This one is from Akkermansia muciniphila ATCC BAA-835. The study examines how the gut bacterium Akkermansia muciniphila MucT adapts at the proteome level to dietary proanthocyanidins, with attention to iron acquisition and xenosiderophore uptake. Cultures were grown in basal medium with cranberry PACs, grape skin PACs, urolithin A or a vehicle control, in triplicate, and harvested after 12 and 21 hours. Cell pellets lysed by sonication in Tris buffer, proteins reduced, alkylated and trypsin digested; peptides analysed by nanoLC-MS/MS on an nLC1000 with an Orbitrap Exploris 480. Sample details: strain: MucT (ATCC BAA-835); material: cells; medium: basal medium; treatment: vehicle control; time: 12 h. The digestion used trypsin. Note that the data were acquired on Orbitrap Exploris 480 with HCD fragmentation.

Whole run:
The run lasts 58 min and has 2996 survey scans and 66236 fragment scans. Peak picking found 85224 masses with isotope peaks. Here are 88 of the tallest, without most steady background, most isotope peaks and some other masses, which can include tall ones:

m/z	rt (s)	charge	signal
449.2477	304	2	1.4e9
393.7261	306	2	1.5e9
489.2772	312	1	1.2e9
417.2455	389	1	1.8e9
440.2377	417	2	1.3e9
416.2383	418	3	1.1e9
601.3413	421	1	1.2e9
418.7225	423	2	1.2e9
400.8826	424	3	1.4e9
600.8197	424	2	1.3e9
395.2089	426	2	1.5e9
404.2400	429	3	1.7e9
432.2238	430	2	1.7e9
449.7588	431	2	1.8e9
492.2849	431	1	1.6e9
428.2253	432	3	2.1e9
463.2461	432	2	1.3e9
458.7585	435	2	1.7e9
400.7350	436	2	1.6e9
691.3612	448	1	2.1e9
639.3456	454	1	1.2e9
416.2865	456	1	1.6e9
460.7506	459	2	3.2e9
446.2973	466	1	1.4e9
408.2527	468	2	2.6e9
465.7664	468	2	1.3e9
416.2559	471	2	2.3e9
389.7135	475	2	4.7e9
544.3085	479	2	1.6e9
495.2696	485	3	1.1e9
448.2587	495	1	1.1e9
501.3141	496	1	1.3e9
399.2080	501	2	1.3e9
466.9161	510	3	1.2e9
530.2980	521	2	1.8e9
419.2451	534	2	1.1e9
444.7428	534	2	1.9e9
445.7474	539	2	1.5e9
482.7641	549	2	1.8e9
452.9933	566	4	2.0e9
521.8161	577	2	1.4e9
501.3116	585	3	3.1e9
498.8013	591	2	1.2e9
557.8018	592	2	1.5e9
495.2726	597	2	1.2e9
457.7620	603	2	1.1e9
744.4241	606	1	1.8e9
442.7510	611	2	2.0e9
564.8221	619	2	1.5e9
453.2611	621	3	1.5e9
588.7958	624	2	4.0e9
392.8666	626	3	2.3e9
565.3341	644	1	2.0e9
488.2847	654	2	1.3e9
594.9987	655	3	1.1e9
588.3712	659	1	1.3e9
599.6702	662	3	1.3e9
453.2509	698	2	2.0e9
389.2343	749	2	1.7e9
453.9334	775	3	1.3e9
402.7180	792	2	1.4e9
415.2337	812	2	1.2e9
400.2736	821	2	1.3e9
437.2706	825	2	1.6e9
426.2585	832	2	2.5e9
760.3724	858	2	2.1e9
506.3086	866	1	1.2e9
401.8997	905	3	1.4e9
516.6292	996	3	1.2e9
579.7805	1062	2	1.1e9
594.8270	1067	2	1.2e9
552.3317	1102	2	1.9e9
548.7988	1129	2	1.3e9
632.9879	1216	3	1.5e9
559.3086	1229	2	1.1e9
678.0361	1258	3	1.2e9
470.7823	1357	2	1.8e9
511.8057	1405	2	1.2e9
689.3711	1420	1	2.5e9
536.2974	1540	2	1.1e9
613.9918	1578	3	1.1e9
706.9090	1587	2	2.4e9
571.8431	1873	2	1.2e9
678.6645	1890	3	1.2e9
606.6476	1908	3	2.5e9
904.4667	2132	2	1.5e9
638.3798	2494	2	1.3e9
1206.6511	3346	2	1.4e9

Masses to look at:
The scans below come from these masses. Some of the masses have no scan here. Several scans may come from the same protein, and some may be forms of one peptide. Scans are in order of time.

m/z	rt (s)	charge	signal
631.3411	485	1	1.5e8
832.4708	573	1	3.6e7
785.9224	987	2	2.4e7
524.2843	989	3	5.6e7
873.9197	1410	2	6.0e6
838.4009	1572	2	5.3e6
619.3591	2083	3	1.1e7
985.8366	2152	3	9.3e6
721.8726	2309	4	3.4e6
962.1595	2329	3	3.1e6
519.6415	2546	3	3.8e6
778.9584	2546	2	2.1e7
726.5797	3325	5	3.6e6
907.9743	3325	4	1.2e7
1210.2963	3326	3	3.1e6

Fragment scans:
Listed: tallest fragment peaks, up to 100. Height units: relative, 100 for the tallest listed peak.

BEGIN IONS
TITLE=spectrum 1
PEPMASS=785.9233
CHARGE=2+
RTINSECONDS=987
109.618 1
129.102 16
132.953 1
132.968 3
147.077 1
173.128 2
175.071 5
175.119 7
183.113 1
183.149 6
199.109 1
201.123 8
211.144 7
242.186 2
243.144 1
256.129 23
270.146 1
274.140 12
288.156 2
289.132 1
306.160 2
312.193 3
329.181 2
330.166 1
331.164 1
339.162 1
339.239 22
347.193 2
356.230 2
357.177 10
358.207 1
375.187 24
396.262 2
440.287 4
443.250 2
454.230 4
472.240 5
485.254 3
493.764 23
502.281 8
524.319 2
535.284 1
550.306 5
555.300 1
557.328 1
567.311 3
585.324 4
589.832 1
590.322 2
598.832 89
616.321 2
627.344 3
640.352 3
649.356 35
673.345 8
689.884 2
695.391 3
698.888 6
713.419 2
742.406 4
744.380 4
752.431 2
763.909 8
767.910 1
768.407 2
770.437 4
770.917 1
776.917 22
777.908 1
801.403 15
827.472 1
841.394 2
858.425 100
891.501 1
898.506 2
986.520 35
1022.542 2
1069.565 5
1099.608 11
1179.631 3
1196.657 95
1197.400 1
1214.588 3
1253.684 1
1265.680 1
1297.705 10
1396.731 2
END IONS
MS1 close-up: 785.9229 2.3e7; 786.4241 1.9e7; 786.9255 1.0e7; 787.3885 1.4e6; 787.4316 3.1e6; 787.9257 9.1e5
Top candidate: SSVTPLKGGAGNPVMR (0.99)
Protein: Trypsin-like protein serine protease typically periplasmic contain C-terminal PDZ domain-like protein (Amuc_0670, B2UPX2)
Interpreted peaks: [(175.119, "y1"), (306.160, "y2"), (502.281, "y4"), (616.321, "y5"), (673.345, "y6"), (744.380, "y7"), (801.403, "y8"), (858.425, "y9"), (986.520, "y10"), (493.764, "y10 2+"), (1099.608, "y11"), (550.306, "y11 2+"), (1196.657, "y12"), (598.832, "y12 2+"), (1297.705, "y13"), (649.356, "y13 2+"), (698.888, "y14 2+"), (742.406, "y15 2+"), (175.071, "b2"), (274.140, "b3"), (375.187, "b4"), (472.240, "b5"), (585.324, "b6"), (713.419, "b7"), (770.437, "b8"), (898.506, "b10"), (1069.565, "b12"), (535.284, "b12 2+"), (1265.680, "b14"), (1396.731, "b15"), (289.132, "y2-NH3"), (485.254, "y4-NH3"), (841.394, "y9-NH3"), (1179.631, "y12-NH3"), (590.322, "y12-NH3 2+"), (640.352, "y13-H2O 2+"), (689.884, "y14-H2O 2+"), (256.129, "b3-H2O"), (357.177, "b4-H2O"), (454.230, "b5-H2O"), (567.311, "b6-H2O"), (752.431, "b8-H2O"), (147.077, "a2"), (347.193, "a4"), (557.328, "a6"), (776.917, "p-H2O 2+"), (173.128, "internal-VT-CO"), (183.113, "internal-VT-H2O"), (183.149, "internal-PL-CO"), (199.109, "internal-TP"), (201.123, "internal-VT"), (211.144, "internal-PL"), (242.186, "internal-LK"), (243.144, "internal-KGG"), (270.146, "internal-SVT-H2O"), (288.156, "internal-SVT"), (312.193, "internal-TPL"), (339.239, "internal-PLK"), (356.230, "internal-LKGG"), (396.262, "internal-PLKG"), (440.287, "internal-TPLK"), (524.319, "internal-PLKGGA")]

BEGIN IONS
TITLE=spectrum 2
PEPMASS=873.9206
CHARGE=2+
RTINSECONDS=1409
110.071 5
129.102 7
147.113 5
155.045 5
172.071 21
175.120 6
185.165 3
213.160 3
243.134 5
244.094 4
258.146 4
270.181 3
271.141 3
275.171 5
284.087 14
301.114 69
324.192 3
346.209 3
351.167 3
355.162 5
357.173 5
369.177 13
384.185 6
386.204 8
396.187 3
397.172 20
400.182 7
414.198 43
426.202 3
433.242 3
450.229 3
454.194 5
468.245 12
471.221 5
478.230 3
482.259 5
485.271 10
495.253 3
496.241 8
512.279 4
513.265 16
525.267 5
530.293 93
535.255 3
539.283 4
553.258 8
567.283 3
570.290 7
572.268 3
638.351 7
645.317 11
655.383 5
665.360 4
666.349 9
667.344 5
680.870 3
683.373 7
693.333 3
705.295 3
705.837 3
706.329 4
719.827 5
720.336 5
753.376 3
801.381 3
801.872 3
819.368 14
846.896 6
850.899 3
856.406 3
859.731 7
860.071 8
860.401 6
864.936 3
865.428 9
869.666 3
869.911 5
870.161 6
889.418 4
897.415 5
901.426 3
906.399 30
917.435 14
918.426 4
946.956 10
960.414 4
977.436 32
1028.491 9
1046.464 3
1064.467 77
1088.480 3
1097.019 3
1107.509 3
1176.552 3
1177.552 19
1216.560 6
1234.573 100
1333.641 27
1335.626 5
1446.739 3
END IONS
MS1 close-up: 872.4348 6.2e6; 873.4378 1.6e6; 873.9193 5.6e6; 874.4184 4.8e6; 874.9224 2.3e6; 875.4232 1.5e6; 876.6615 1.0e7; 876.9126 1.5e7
Top candidate: GNELVGLSASC[+71.0371]DPSAQK (0.90)
Protein: Trypsin-like protein serine protease typically periplasmic contain C-terminal PDZ domain-like protein (Amuc_0670, B2UPX2)
Interpreted peaks: [(147.113, "y1"), (275.171, "y2"), (346.209, "y3"), (433.242, "y4"), (530.293, "y5"), (645.317, "y6"), (819.368, "y7"), (906.399, "y8"), (977.436, "y9"), (1064.467, "y10"), (1177.552, "y11"), (1234.573, "y12"), (1333.641, "y13"), (172.071, "b2"), (301.114, "b3"), (414.198, "b4"), (513.265, "b5"), (570.290, "b6"), (683.373, "b7"), (129.102, "y1-H2O"), (258.146, "y2-NH3"), (512.279, "y5-H2O"), (960.414, "y9-NH3"), (1046.464, "y10-H2O"), (1216.560, "y12-H2O"), (155.045, "b2-NH3"), (284.087, "b3-NH3"), (396.187, "b4-H2O"), (397.172, "b4-NH3"), (495.253, "b5-H2O"), (496.241, "b5-NH3"), (553.258, "b6-NH3"), (665.360, "b7-H2O"), (666.349, "b7-NH3"), (753.376, "b8-NH3"), (386.204, "a4"), (485.271, "a5"), (185.165, "internal-LV-CO"), (213.160, "internal-LV"), (243.134, "internal-EL"), (244.094, "internal-NE"), (270.181, "internal-LVG"), (384.185, "internal-PSAQ")]

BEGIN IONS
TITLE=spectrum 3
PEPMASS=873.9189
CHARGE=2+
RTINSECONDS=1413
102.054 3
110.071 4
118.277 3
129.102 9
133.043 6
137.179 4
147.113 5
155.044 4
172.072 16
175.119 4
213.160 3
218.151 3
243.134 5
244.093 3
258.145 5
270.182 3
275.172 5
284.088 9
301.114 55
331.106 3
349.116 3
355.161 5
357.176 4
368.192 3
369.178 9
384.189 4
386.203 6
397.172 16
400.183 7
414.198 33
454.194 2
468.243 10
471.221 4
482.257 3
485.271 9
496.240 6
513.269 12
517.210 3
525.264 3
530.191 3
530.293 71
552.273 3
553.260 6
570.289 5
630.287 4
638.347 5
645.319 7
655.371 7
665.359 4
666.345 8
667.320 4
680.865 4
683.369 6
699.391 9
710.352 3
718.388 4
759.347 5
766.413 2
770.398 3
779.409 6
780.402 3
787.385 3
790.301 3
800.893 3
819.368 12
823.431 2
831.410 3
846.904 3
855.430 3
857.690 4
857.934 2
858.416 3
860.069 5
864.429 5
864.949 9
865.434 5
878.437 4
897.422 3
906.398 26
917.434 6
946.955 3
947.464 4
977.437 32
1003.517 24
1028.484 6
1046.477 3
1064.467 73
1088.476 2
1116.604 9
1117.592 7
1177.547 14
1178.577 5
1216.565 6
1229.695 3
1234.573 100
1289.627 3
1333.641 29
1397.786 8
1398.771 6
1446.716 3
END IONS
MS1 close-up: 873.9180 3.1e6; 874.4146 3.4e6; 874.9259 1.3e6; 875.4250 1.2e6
The same precursor as scan 2 and at about the same time. Shared peaks include scan 2's y6, y7, y8, y9, y10, y11, y12 and y13.
Top candidate: GNELVGLSASC[+71.0371]DPSAQK (0.90)
Protein: Trypsin-like protein serine protease typically periplasmic contain C-terminal PDZ domain-like protein (Amuc_0670, B2UPX2)
Interpreted peaks: [(147.113, "y1"), (275.172, "y2"), (530.293, "y5"), (645.319, "y6"), (819.368, "y7"), (906.398, "y8"), (977.437, "y9"), (1064.467, "y10"), (1177.547, "y11"), (1234.573, "y12"), (1333.641, "y13"), (667.320, "y13 2+"), (1446.716, "y14"), (172.072, "b2"), (301.114, "b3"), (414.198, "b4"), (513.269, "b5"), (570.289, "b6"), (683.369, "b7"), (770.398, "b8"), (129.102, "y1-H2O"), (258.145, "y2-NH3"), (1216.565, "y12-H2O"), (155.044, "b2-NH3"), (284.088, "b3-NH3"), (397.172, "b4-NH3"), (496.240, "b5-NH3"), (552.273, "b6-H2O"), (553.260, "b6-NH3"), (665.359, "b7-H2O"), (666.345, "b7-NH3"), (823.431, "b9-H2O"), (386.203, "a4"), (485.271, "a5"), (213.160, "internal-LV"), (243.134, "internal-EL"), (244.093, "internal-NE"), (270.182, "internal-LVG"), (357.176, "internal-NEL"), (384.189, "internal-PSAQ"), (102.054, "immonium E")]

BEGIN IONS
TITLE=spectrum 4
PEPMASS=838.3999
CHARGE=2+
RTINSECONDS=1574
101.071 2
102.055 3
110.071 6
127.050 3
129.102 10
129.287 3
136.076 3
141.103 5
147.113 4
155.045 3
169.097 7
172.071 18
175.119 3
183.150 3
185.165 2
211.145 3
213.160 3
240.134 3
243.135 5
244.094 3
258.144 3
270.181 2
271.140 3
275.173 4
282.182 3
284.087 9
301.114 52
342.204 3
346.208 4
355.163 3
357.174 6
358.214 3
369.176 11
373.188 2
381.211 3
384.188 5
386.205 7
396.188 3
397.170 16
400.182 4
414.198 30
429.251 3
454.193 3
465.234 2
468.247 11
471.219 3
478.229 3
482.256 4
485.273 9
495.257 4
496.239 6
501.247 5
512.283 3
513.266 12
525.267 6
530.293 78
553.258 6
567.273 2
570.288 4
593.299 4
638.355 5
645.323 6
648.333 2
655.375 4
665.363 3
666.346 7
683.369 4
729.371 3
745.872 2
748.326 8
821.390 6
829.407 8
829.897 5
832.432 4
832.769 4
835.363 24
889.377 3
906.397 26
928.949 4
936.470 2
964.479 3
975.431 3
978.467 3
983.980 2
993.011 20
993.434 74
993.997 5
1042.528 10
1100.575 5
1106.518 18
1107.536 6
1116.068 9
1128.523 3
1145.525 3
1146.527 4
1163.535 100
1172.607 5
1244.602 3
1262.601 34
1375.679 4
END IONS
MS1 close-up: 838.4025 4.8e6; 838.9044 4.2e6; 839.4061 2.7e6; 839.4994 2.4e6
Against scan 3, this peptide measures about 71.04 Da lighter. The peaks in common include that scan's b4, b5, b6, b7, y1, y2, y5 and y6. Moved by the same mass: that scan's y7 to 748.326, y8 to 835.363, y9 to 906.397, y10 to 993.434, y11 to 1106.518.
Top candidate: GNELVGLSASCDPSAQK (0.99)
Protein: Trypsin-like protein serine protease typically periplasmic contain C-terminal PDZ domain-like protein (Amuc_0670, B2UPX2)
Interpreted peaks: [(147.113, "y1"), (275.173, "y2"), (346.208, "y3"), (530.293, "y5"), (645.323, "y6"), (748.326, "y7"), (835.363, "y8"), (906.397, "y9"), (993.434, "y10"), (1106.518, "y11"), (1163.535, "y12"), (1262.601, "y13"), (1375.679, "y14"), (172.071, "b2"), (301.114, "b3"), (414.198, "b4"), (513.266, "b5"), (570.288, "b6"), (683.369, "b7"), (129.102, "y1-H2O"), (258.144, "y2-NH3"), (512.283, "y5-H2O"), (889.377, "y9-NH3"), (975.431, "y10-H2O"), (1145.525, "y12-H2O"), (1244.602, "y13-H2O"), (155.045, "b2-NH3"), (284.087, "b3-NH3"), (396.188, "b4-H2O"), (397.170, "b4-NH3"), (495.257, "b5-H2O"), (496.239, "b5-NH3"), (553.258, "b6-NH3"), (665.363, "b7-H2O"), (666.346, "b7-NH3"), (386.205, "a4"), (485.273, "a5"), (655.375, "a7"), (829.897, "p-NH3 2+"), (185.165, "internal-LV-CO"), (213.160, "internal-LV"), (243.135, "internal-EL"), (244.094, "internal-NE"), (270.181, "internal-LVG"), (342.204, "internal-ELV"), (357.174, "internal-NEL"), (384.188, "internal-PSAQ"), (101.071, "immonium Q"), (102.055, "immonium E"), (1146.527, "y12-H2O iso1")]

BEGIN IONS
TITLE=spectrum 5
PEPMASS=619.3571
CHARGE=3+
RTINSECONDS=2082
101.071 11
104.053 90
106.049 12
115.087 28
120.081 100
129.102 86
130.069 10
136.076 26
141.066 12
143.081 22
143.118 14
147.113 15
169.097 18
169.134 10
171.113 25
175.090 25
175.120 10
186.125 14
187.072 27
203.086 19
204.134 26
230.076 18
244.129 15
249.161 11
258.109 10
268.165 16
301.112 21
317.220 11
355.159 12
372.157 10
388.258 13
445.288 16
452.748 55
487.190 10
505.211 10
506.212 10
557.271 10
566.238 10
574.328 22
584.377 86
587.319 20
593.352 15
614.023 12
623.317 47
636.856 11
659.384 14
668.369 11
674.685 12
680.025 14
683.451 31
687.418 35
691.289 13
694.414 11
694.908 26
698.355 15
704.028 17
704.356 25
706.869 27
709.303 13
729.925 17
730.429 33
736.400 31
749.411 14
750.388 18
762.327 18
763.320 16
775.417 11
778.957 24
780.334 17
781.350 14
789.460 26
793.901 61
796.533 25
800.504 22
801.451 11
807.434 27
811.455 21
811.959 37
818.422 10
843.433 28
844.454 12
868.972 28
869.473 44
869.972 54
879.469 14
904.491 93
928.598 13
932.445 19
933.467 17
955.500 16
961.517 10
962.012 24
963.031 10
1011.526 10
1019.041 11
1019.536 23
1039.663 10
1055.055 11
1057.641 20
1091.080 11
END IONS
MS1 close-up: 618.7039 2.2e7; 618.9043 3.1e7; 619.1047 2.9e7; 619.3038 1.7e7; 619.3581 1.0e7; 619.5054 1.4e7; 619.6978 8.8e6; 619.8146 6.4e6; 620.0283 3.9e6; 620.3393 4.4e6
Top candidate: NGKDAAFLDKLVPVALGK (0.90)
Protein: Trypsin-like protein serine protease typically periplasmic contain C-terminal PDZ domain-like protein (Amuc_0670, B2UPX2)
Interpreted peaks: [(147.113, "y1"), (204.134, "y2"), (317.220, "y3"), (388.258, "y4"), (584.377, "y6"), (683.451, "y7"), (796.533, "y8"), (1039.663, "y10"), (778.957, "y15 2+"), (557.271, "b6"), (932.445, "b9"), (587.319, "b11 2+"), (636.856, "b12 2+"), (129.102, "y1-H2O"), (186.125, "y2-H2O"), (120.081, "immonium F")]
Probable co-eluting peptide: QSTMGFGAMAADNADYAAMKEKILEAARK (5+), giving y4 445.288, b5 505.211, y6 687.418, b7 709.303, b8 780.334, y7 800.504, y8 928.598, y9 1057.641

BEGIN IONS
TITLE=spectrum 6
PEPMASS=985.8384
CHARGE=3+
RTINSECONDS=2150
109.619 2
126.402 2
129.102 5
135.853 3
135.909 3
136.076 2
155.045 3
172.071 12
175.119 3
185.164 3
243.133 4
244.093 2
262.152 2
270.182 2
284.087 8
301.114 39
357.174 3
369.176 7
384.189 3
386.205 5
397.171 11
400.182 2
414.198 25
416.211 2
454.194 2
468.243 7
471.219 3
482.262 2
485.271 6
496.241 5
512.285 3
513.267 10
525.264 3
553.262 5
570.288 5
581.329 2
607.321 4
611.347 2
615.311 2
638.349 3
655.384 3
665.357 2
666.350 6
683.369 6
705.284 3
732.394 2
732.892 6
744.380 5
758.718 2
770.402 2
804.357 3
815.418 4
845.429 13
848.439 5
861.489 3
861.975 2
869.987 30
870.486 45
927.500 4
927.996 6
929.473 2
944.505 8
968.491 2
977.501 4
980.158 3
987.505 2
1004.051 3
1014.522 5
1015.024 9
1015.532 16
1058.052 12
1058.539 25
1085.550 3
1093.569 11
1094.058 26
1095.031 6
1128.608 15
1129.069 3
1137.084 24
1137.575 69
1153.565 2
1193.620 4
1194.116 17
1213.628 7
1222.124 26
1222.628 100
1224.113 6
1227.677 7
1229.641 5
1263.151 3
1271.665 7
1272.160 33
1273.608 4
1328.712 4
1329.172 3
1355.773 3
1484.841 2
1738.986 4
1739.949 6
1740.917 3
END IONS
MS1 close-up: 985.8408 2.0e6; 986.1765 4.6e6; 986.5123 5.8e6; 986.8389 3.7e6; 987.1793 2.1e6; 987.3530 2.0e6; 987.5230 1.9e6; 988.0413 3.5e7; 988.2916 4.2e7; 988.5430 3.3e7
Compared with scan 2, the neutral mass is about 1208.67 Da heavier. Shared peaks include that scan's b2, b3, b4, b5, b6 and b7. Shifted by that mass: that scan's y1 to 1355.773 (y12 here), y5 to 1738.986 (y16 here).
Top candidate: GNELVGLSASC[+71.0371]DPSAQKVLAVTHTMISR (0.90)
Protein: Trypsin-like protein serine protease typically periplasmic contain C-terminal PDZ domain-like protein (Amuc_0670, B2UPX2)
Interpreted peaks: [(175.119, "y1"), (262.152, "y2"), (607.321, "y5"), (744.380, "y6"), (845.429, "y7"), (944.505, "y8"), (1015.532, "y9"), (1128.608, "y10"), (1227.677, "y11"), (1355.773, "y12"), (1738.986, "y16"), (869.987, "y16 2+"), (927.500, "y17 2+"), (1014.522, "y18 2+"), (1058.052, "y19 2+"), (1093.569, "y20 2+"), (1137.084, "y21 2+"), (1193.620, "y22 2+"), (1222.124, "y23 2+"), (1271.665, "y24 2+"), (172.071, "b2"), (301.114, "b3"), (414.198, "b4"), (513.267, "b5"), (570.288, "b6"), (683.369, "b7"), (770.402, "b8"), (1213.628, "y23-NH3 2+"), (1263.151, "y24-NH3 2+"), (155.045, "b2-NH3"), (284.087, "b3-NH3"), (397.171, "b4-NH3"), (496.241, "b5-NH3"), (553.262, "b6-NH3"), (665.357, "b7-H2O"), (666.350, "b7-NH3"), (386.205, "a4"), (485.271, "a5"), (980.158, "p-NH3 3+"), (243.133, "internal-EL"), (244.093, "internal-NE"), (270.182, "internal-LVG"), (357.174, "internal-NEL"), (384.189, "internal-PSAQ"), (512.285, "internal-PSAQK"), (611.347, "internal-PSAQKV"), (870.486, "y16 2+ iso1"), (927.996, "y17 2+ iso1"), (1015.024, "y18 2+ iso1")]

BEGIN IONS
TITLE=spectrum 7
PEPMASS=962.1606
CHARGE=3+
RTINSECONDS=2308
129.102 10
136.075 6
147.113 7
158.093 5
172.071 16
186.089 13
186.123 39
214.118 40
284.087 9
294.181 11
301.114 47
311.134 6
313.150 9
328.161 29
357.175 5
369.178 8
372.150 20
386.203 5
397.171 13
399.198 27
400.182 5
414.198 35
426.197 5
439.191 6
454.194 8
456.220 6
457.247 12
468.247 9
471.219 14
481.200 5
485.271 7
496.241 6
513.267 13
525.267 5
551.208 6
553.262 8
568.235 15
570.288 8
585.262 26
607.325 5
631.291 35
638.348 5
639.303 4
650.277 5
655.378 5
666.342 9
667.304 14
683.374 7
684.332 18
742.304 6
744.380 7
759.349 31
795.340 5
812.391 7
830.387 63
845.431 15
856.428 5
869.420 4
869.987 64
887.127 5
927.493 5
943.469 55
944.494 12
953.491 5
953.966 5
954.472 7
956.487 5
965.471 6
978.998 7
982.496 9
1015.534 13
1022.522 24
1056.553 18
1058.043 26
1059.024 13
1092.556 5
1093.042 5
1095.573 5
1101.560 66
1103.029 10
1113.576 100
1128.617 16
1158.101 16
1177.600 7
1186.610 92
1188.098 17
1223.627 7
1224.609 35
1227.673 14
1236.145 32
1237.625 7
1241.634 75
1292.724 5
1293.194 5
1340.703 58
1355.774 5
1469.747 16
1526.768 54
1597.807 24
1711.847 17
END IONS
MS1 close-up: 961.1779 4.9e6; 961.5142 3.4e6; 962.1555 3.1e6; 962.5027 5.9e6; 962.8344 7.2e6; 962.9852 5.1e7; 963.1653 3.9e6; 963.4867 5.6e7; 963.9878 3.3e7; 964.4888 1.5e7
Relative to scan 6, this peptide measures about 71.03 Da lighter. Shared peaks include that scan's y7, y8, y9, y10, y11, y12, y16 2+ and y17 2+. Moved by the same mass, divided by the ion's charge: that scan's y18 2+ to 978.998, y19 2+ to 1022.522, y20 2+ to 1058.043, y21 2+ to 1101.560, y22 2+ to 1158.101.
Top candidate: GNELVGLSASCDPSAQKVLAVTHTMISR (0.99)
Protein: Trypsin-like protein serine protease typically periplasmic contain C-terminal PDZ domain-like protein (Amuc_0670, B2UPX2)
Interpreted peaks: [(607.325, "y5"), (744.380, "y6"), (845.431, "y7"), (944.494, "y8"), (1015.534, "y9"), (1128.617, "y10"), (1227.673, "y11"), (1355.774, "y12"), (869.987, "y16 2+"), (927.493, "y17 2+"), (978.998, "y18 2+"), (1022.522, "y19 2+"), (1058.043, "y20 2+"), (1101.560, "y21 2+"), (1158.101, "y22 2+"), (1186.610, "y23 2+"), (1236.145, "y24 2+"), (172.071, "b2"), (301.114, "b3"), (414.198, "b4"), (513.267, "b5"), (570.288, "b6"), (683.374, "b7"), (158.093, "y1-NH3"), (1092.556, "y21-H2O 2+"), (1093.042, "y21-NH3 2+"), (1177.600, "y23-H2O 2+"), (284.087, "b3-NH3"), (397.171, "b4-NH3"), (496.241, "b5-NH3"), (553.262, "b6-NH3"), (666.342, "b7-NH3"), (386.203, "a4"), (485.271, "a5"), (655.378, "a7"), (956.487, "p-NH3 3+"), (357.175, "internal-NEL")]

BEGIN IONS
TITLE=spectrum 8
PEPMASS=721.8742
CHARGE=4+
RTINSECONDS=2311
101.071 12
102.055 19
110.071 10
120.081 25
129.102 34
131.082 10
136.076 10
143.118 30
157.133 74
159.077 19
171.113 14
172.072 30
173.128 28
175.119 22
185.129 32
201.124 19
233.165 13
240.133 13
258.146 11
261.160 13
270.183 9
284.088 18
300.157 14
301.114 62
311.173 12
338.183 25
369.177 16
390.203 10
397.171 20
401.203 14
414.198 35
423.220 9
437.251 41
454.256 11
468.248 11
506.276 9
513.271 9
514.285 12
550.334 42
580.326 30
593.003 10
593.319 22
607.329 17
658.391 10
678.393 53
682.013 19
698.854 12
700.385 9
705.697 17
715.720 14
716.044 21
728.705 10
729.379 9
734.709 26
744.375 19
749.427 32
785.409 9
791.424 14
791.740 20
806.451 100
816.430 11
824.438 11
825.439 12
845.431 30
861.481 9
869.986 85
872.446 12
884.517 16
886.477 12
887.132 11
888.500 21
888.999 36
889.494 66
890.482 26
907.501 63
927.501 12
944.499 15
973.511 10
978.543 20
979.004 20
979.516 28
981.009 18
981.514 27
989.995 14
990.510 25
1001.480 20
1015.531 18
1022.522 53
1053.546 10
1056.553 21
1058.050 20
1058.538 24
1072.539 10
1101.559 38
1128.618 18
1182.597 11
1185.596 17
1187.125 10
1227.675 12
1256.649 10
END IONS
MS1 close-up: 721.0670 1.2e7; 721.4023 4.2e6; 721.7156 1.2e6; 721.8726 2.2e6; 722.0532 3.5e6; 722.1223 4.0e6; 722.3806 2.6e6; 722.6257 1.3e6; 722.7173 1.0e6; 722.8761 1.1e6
Same neutral mass as scan 7, at another charge and at about the same time. The peaks in common include scan 7's y10, y11, y16 2+, y17 2+, y18 2+, y19 2+, y20 2+ and y21 2+.
Top candidate: GNELVGLSASCDPSAQKVLAVTHTMISR (0.99)
Protein: Trypsin-like protein serine protease typically periplasmic contain C-terminal PDZ domain-like protein (Amuc_0670, B2UPX2)
Interpreted peaks: [(175.119, "y1"), (506.276, "y4"), (607.329, "y5"), (744.375, "y6"), (845.431, "y7"), (423.220, "y7 2+"), (944.499, "y8"), (1015.531, "y9"), (1128.618, "y10"), (1227.675, "y11"), (678.393, "y12 2+"), (869.986, "y16 2+"), (580.326, "y16 3+"), (927.501, "y17 2+"), (979.004, "y18 2+"), (1022.522, "y19 2+"), (682.013, "y19 3+"), (1058.050, "y20 2+"), (705.697, "y20 3+"), (1101.559, "y21 2+"), (734.709, "y21 3+"), (824.438, "y24 3+"), (172.072, "b2"), (301.114, "b3"), (414.198, "b4"), (513.271, "b5"), (861.481, "y16-NH3 2+"), (284.088, "b3-NH3"), (397.171, "b4-NH3"), (240.133, "internal-GLS-H2O"), (258.146, "internal-GLS"), (270.183, "internal-LVG"), (101.071, "immonium Q"), (102.055, "immonium E"), (110.071, "immonium H")]
Probable co-eluting peptide: AIDTLKLEGDEATGAQIVYR (3+), giving b2 185.129, b3 300.157, y2 338.183, b4 401.203, y3 437.251, b5 514.285, y4 550.334, y6 749.427, y7 806.451, y8 907.501, y9 978.543, b10 1056.553, b11 1185.596

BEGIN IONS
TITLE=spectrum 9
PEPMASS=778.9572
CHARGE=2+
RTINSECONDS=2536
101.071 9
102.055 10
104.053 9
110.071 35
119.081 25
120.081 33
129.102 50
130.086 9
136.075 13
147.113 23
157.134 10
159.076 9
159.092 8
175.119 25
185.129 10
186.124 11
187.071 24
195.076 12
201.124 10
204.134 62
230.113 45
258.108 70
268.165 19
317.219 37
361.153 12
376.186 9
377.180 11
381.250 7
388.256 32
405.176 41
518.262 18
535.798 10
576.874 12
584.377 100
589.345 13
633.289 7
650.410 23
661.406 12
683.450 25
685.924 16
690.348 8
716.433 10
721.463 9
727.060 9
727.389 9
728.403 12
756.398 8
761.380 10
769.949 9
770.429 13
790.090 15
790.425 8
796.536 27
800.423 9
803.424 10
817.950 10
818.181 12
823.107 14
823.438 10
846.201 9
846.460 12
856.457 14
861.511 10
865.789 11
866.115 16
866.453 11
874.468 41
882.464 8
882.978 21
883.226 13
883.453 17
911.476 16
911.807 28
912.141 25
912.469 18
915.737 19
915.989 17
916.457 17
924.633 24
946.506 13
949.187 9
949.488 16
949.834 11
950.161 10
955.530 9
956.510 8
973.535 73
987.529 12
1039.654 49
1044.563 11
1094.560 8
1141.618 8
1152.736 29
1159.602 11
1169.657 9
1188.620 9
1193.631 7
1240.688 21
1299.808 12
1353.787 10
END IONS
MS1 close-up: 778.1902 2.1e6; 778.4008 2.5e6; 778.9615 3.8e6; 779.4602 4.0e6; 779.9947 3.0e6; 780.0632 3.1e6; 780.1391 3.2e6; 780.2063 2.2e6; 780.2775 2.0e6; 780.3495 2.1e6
Against scan 5, this peptide measures about 299.15 Da lighter. Shared peaks include scan 5's y1, y2, y3, y4, y6, y7, y8 and y10. Moved by the same mass: that scan's b9 to 633.289 (b6 here).
Top candidate: DAAFLDKLVPVALGK (0.99)
Protein: Trypsin-like protein serine protease typically periplasmic contain C-terminal PDZ domain-like protein (Amuc_0670, B2UPX2)
Interpreted peaks: [(147.113, "y1"), (204.134, "y2"), (317.219, "y3"), (388.256, "y4"), (584.377, "y6"), (683.450, "y7"), (796.536, "y8"), (924.633, "y9"), (1039.654, "y10"), (1152.736, "y11"), (576.874, "y11 2+"), (1299.808, "y12"), (650.410, "y12 2+"), (685.924, "y13 2+"), (187.071, "b2"), (258.108, "b3"), (405.176, "b4"), (518.262, "b5"), (633.289, "b6"), (761.380, "b7"), (874.468, "b8"), (973.535, "b9"), (535.798, "b10 2+"), (1169.657, "b11"), (1240.688, "b12"), (1353.787, "b13"), (129.102, "y1-H2O"), (130.086, "y1-NH3"), (186.124, "y2-H2O"), (856.457, "b8-H2O"), (955.530, "b9-H2O"), (956.510, "b9-NH3"), (159.076, "a2"), (230.113, "a3"), (377.180, "a4"), (769.949, "p-H2O 2+"), (157.134, "internal-AL-CO"), (185.129, "internal-AL"), (268.165, "internal-PVA"), (376.186, "internal-FLD"), (381.250, "internal-PVAL"), (120.081, "immonium F")]

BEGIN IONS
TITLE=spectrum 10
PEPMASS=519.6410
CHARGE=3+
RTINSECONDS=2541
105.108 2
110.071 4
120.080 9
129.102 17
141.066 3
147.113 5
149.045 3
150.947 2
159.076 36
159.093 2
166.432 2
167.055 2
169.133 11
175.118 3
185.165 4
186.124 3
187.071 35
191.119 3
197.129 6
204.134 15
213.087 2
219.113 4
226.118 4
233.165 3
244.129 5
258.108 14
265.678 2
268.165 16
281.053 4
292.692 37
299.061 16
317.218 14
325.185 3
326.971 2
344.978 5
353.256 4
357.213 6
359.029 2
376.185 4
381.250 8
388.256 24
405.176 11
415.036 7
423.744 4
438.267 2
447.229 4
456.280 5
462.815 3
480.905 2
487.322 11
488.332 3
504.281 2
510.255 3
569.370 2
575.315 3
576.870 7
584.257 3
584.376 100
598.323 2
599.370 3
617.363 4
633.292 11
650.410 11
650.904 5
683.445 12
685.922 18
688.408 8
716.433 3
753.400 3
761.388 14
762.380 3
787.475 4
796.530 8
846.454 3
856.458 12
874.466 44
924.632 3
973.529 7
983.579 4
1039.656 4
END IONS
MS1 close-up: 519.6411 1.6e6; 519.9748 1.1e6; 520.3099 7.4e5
The same neutral mass as scan 9, at another charge and at about the same time. The peaks in common include that scan's y6, y7, y8, y9, y10, y11 2+, y12 2+ and y13 2+.
Top candidate: DAAFLDKLVPVALGK (0.99)
Protein: Trypsin-like protein serine protease typically periplasmic contain C-terminal PDZ domain-like protein (Amuc_0670, B2UPX2)
Interpreted peaks: [(147.113, "y1"), (204.134, "y2"), (317.218, "y3"), (388.256, "y4"), (487.322, "y5"), (584.376, "y6"), (292.692, "y6 2+"), (683.445, "y7"), (796.530, "y8"), (924.632, "y9"), (462.815, "y9 2+"), (1039.656, "y10"), (576.870, "y11 2+"), (650.410, "y12 2+"), (685.922, "y13 2+"), (187.071, "b2"), (258.108, "b3"), (405.176, "b4"), (633.292, "b6"), (761.388, "b7"), (874.466, "b8"), (973.529, "b9"), (129.102, "y1-H2O"), (186.124, "y2-H2O"), (856.458, "b8-H2O"), (159.076, "a2"), (169.133, "internal-VP-CO"), (191.119, "internal-AF-CO"), (197.129, "internal-VP"), (219.113, "internal-AF"), (244.129, "internal-DK"), (268.165, "internal-PVA"), (357.213, "internal-LDK"), (376.185, "internal-FLD"), (381.250, "internal-PVAL"), (456.280, "internal-DKLV"), (504.281, "internal-FLDK"), (120.080, "immonium F")]

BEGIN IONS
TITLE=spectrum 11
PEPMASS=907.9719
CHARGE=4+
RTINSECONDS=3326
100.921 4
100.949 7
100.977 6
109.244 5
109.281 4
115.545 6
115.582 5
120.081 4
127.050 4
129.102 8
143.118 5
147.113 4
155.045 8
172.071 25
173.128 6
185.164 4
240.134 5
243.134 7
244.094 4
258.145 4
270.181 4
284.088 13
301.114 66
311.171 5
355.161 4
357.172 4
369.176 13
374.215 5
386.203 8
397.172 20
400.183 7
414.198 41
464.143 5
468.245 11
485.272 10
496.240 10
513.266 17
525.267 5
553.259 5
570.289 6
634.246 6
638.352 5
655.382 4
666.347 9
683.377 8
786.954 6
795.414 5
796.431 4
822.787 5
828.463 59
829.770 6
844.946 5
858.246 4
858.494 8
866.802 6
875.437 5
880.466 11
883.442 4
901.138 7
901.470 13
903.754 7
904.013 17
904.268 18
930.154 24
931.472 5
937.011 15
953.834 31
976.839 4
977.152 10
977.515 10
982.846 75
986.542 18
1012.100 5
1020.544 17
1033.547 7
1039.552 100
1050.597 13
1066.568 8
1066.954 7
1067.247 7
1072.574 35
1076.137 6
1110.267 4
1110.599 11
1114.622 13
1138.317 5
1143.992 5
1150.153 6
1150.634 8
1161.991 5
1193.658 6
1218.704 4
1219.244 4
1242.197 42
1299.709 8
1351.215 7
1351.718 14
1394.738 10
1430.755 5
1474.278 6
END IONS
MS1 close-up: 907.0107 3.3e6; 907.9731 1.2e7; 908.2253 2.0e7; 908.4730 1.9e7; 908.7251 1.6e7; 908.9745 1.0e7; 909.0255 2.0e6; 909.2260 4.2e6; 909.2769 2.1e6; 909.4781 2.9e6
Relative to scan 8, this peptide measures about 744.39 Da heavier. Recurring here: that scan's b2, b3, b4 and b5. Shifted by that mass, divided by the ion's charge: scan 8's y5 to 1351.718 (y11 here), y7 2+ to 795.414 (y13 2+ here), y12 2+ to 1050.597 (y18 2+ here), y16 2+ to 1242.197 (y22 2+ here), y16 3+ to 828.463 (y22 3+ here).
Top candidate: GNELVGLSASCDPSAQKVLAVTHTMISRFLEQAR (0.99)
Protein: Trypsin-like protein serine protease typically periplasmic contain C-terminal PDZ domain-like protein (Amuc_0670, B2UPX2)
Interpreted peaks: [(374.215, "y3"), (1351.718, "y11"), (795.414, "y13 2+"), (844.946, "y14 2+"), (880.466, "y15 2+"), (937.011, "y16 2+"), (986.542, "y17 2+"), (1050.597, "y18 2+"), (1114.622, "y19 2+"), (1150.153, "y20 2+"), (1193.658, "y21 2+"), (1242.197, "y22 2+"), (828.463, "y22 3+"), (1299.709, "y23 2+"), (866.802, "y23 3+"), (1351.215, "y24 2+"), (901.138, "y24 3+"), (1394.738, "y25 2+"), (930.154, "y25 3+"), (953.834, "y26 3+"), (982.846, "y27 3+"), (1039.552, "y29 3+"), (1072.574, "y30 3+"), (1110.267, "y31 3+"), (172.071, "b2"), (301.114, "b3"), (414.198, "b4"), (513.266, "b5"), (570.289, "b6"), (683.377, "b7"), (1020.544, "b21 2+"), (155.045, "b2-NH3"), (284.088, "b3-NH3"), (397.172, "b4-NH3"), (496.240, "b5-NH3"), (553.259, "b6-NH3"), (666.347, "b7-NH3"), (386.203, "a4"), (485.272, "a5"), (655.382, "a7"), (240.134, "internal-GLS-H2O"), (243.134, "internal-EL"), (244.094, "internal-NE"), (258.145, "internal-GLS"), (270.181, "internal-LVG"), (120.081, "immonium F"), (901.470, "y24 3+ iso1"), (1110.599, "y31 3+ iso1")]

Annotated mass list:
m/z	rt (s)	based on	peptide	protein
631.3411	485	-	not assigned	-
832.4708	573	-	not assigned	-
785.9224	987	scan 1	SSVTPLKGGAGNPVMR	Trypsin-like protein serine protease typically periplasmic contain C-terminal PDZ domain-like protein (B2UPX2)
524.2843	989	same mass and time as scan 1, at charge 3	SSVTPLKGGAGNPVMR	Trypsin-like protein serine protease typically periplasmic contain C-terminal PDZ domain-like protein (B2UPX2)
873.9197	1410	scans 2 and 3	GNELVGLSASC[+71.0371]DPSAQK	Trypsin-like protein serine protease typically periplasmic contain C-terminal PDZ domain-like protein (B2UPX2)
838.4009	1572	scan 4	GNELVGLSASCDPSAQK	Trypsin-like protein serine protease typically periplasmic contain C-terminal PDZ domain-like protein (B2UPX2)
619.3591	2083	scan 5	NGKDAAFLDKLVPVALGK	Trypsin-like protein serine protease typically periplasmic contain C-terminal PDZ domain-like protein (B2UPX2)
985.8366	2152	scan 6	GNELVGLSASC[+71.0371]DPSAQKVLAVTHTMISR	Trypsin-like protein serine protease typically periplasmic contain C-terminal PDZ domain-like protein (B2UPX2)
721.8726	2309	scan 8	GNELVGLSASCDPSAQKVLAVTHTMISR	Trypsin-like protein serine protease typically periplasmic contain C-terminal PDZ domain-like protein (B2UPX2)
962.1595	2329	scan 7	GNELVGLSASCDPSAQKVLAVTHTMISR	Trypsin-like protein serine protease typically periplasmic contain C-terminal PDZ domain-like protein (B2UPX2)
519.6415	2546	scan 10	DAAFLDKLVPVALGK	Trypsin-like protein serine protease typically periplasmic contain C-terminal PDZ domain-like protein (B2UPX2)
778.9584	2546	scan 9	DAAFLDKLVPVALGK	Trypsin-like protein serine protease typically periplasmic contain C-terminal PDZ domain-like protein (B2UPX2)
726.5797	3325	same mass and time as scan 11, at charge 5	GNELVGLSASCDPSAQKVLAVTHTMISRFLEQAR	Trypsin-like protein serine protease typically periplasmic contain C-terminal PDZ domain-like protein (B2UPX2)
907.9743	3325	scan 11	GNELVGLSASCDPSAQKVLAVTHTMISRFLEQAR	Trypsin-like protein serine protease typically periplasmic contain C-terminal PDZ domain-like protein (B2UPX2)
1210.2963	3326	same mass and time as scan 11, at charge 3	GNELVGLSASCDPSAQKVLAVTHTMISRFLEQAR	Trypsin-like protein serine protease typically periplasmic contain C-terminal PDZ domain-like protein (B2UPX2)

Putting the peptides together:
- Scans 1, 2, 3, 4, 5, 6, 7, 8, 9, 10 and 11: 6 peptides of Trypsin-like protein serine protease typically periplasmic contain C-terminal PDZ domain-like protein (Amuc_0670, B2UPX2). These scans cover residues 139-156 and 204-253 of its 526 residues.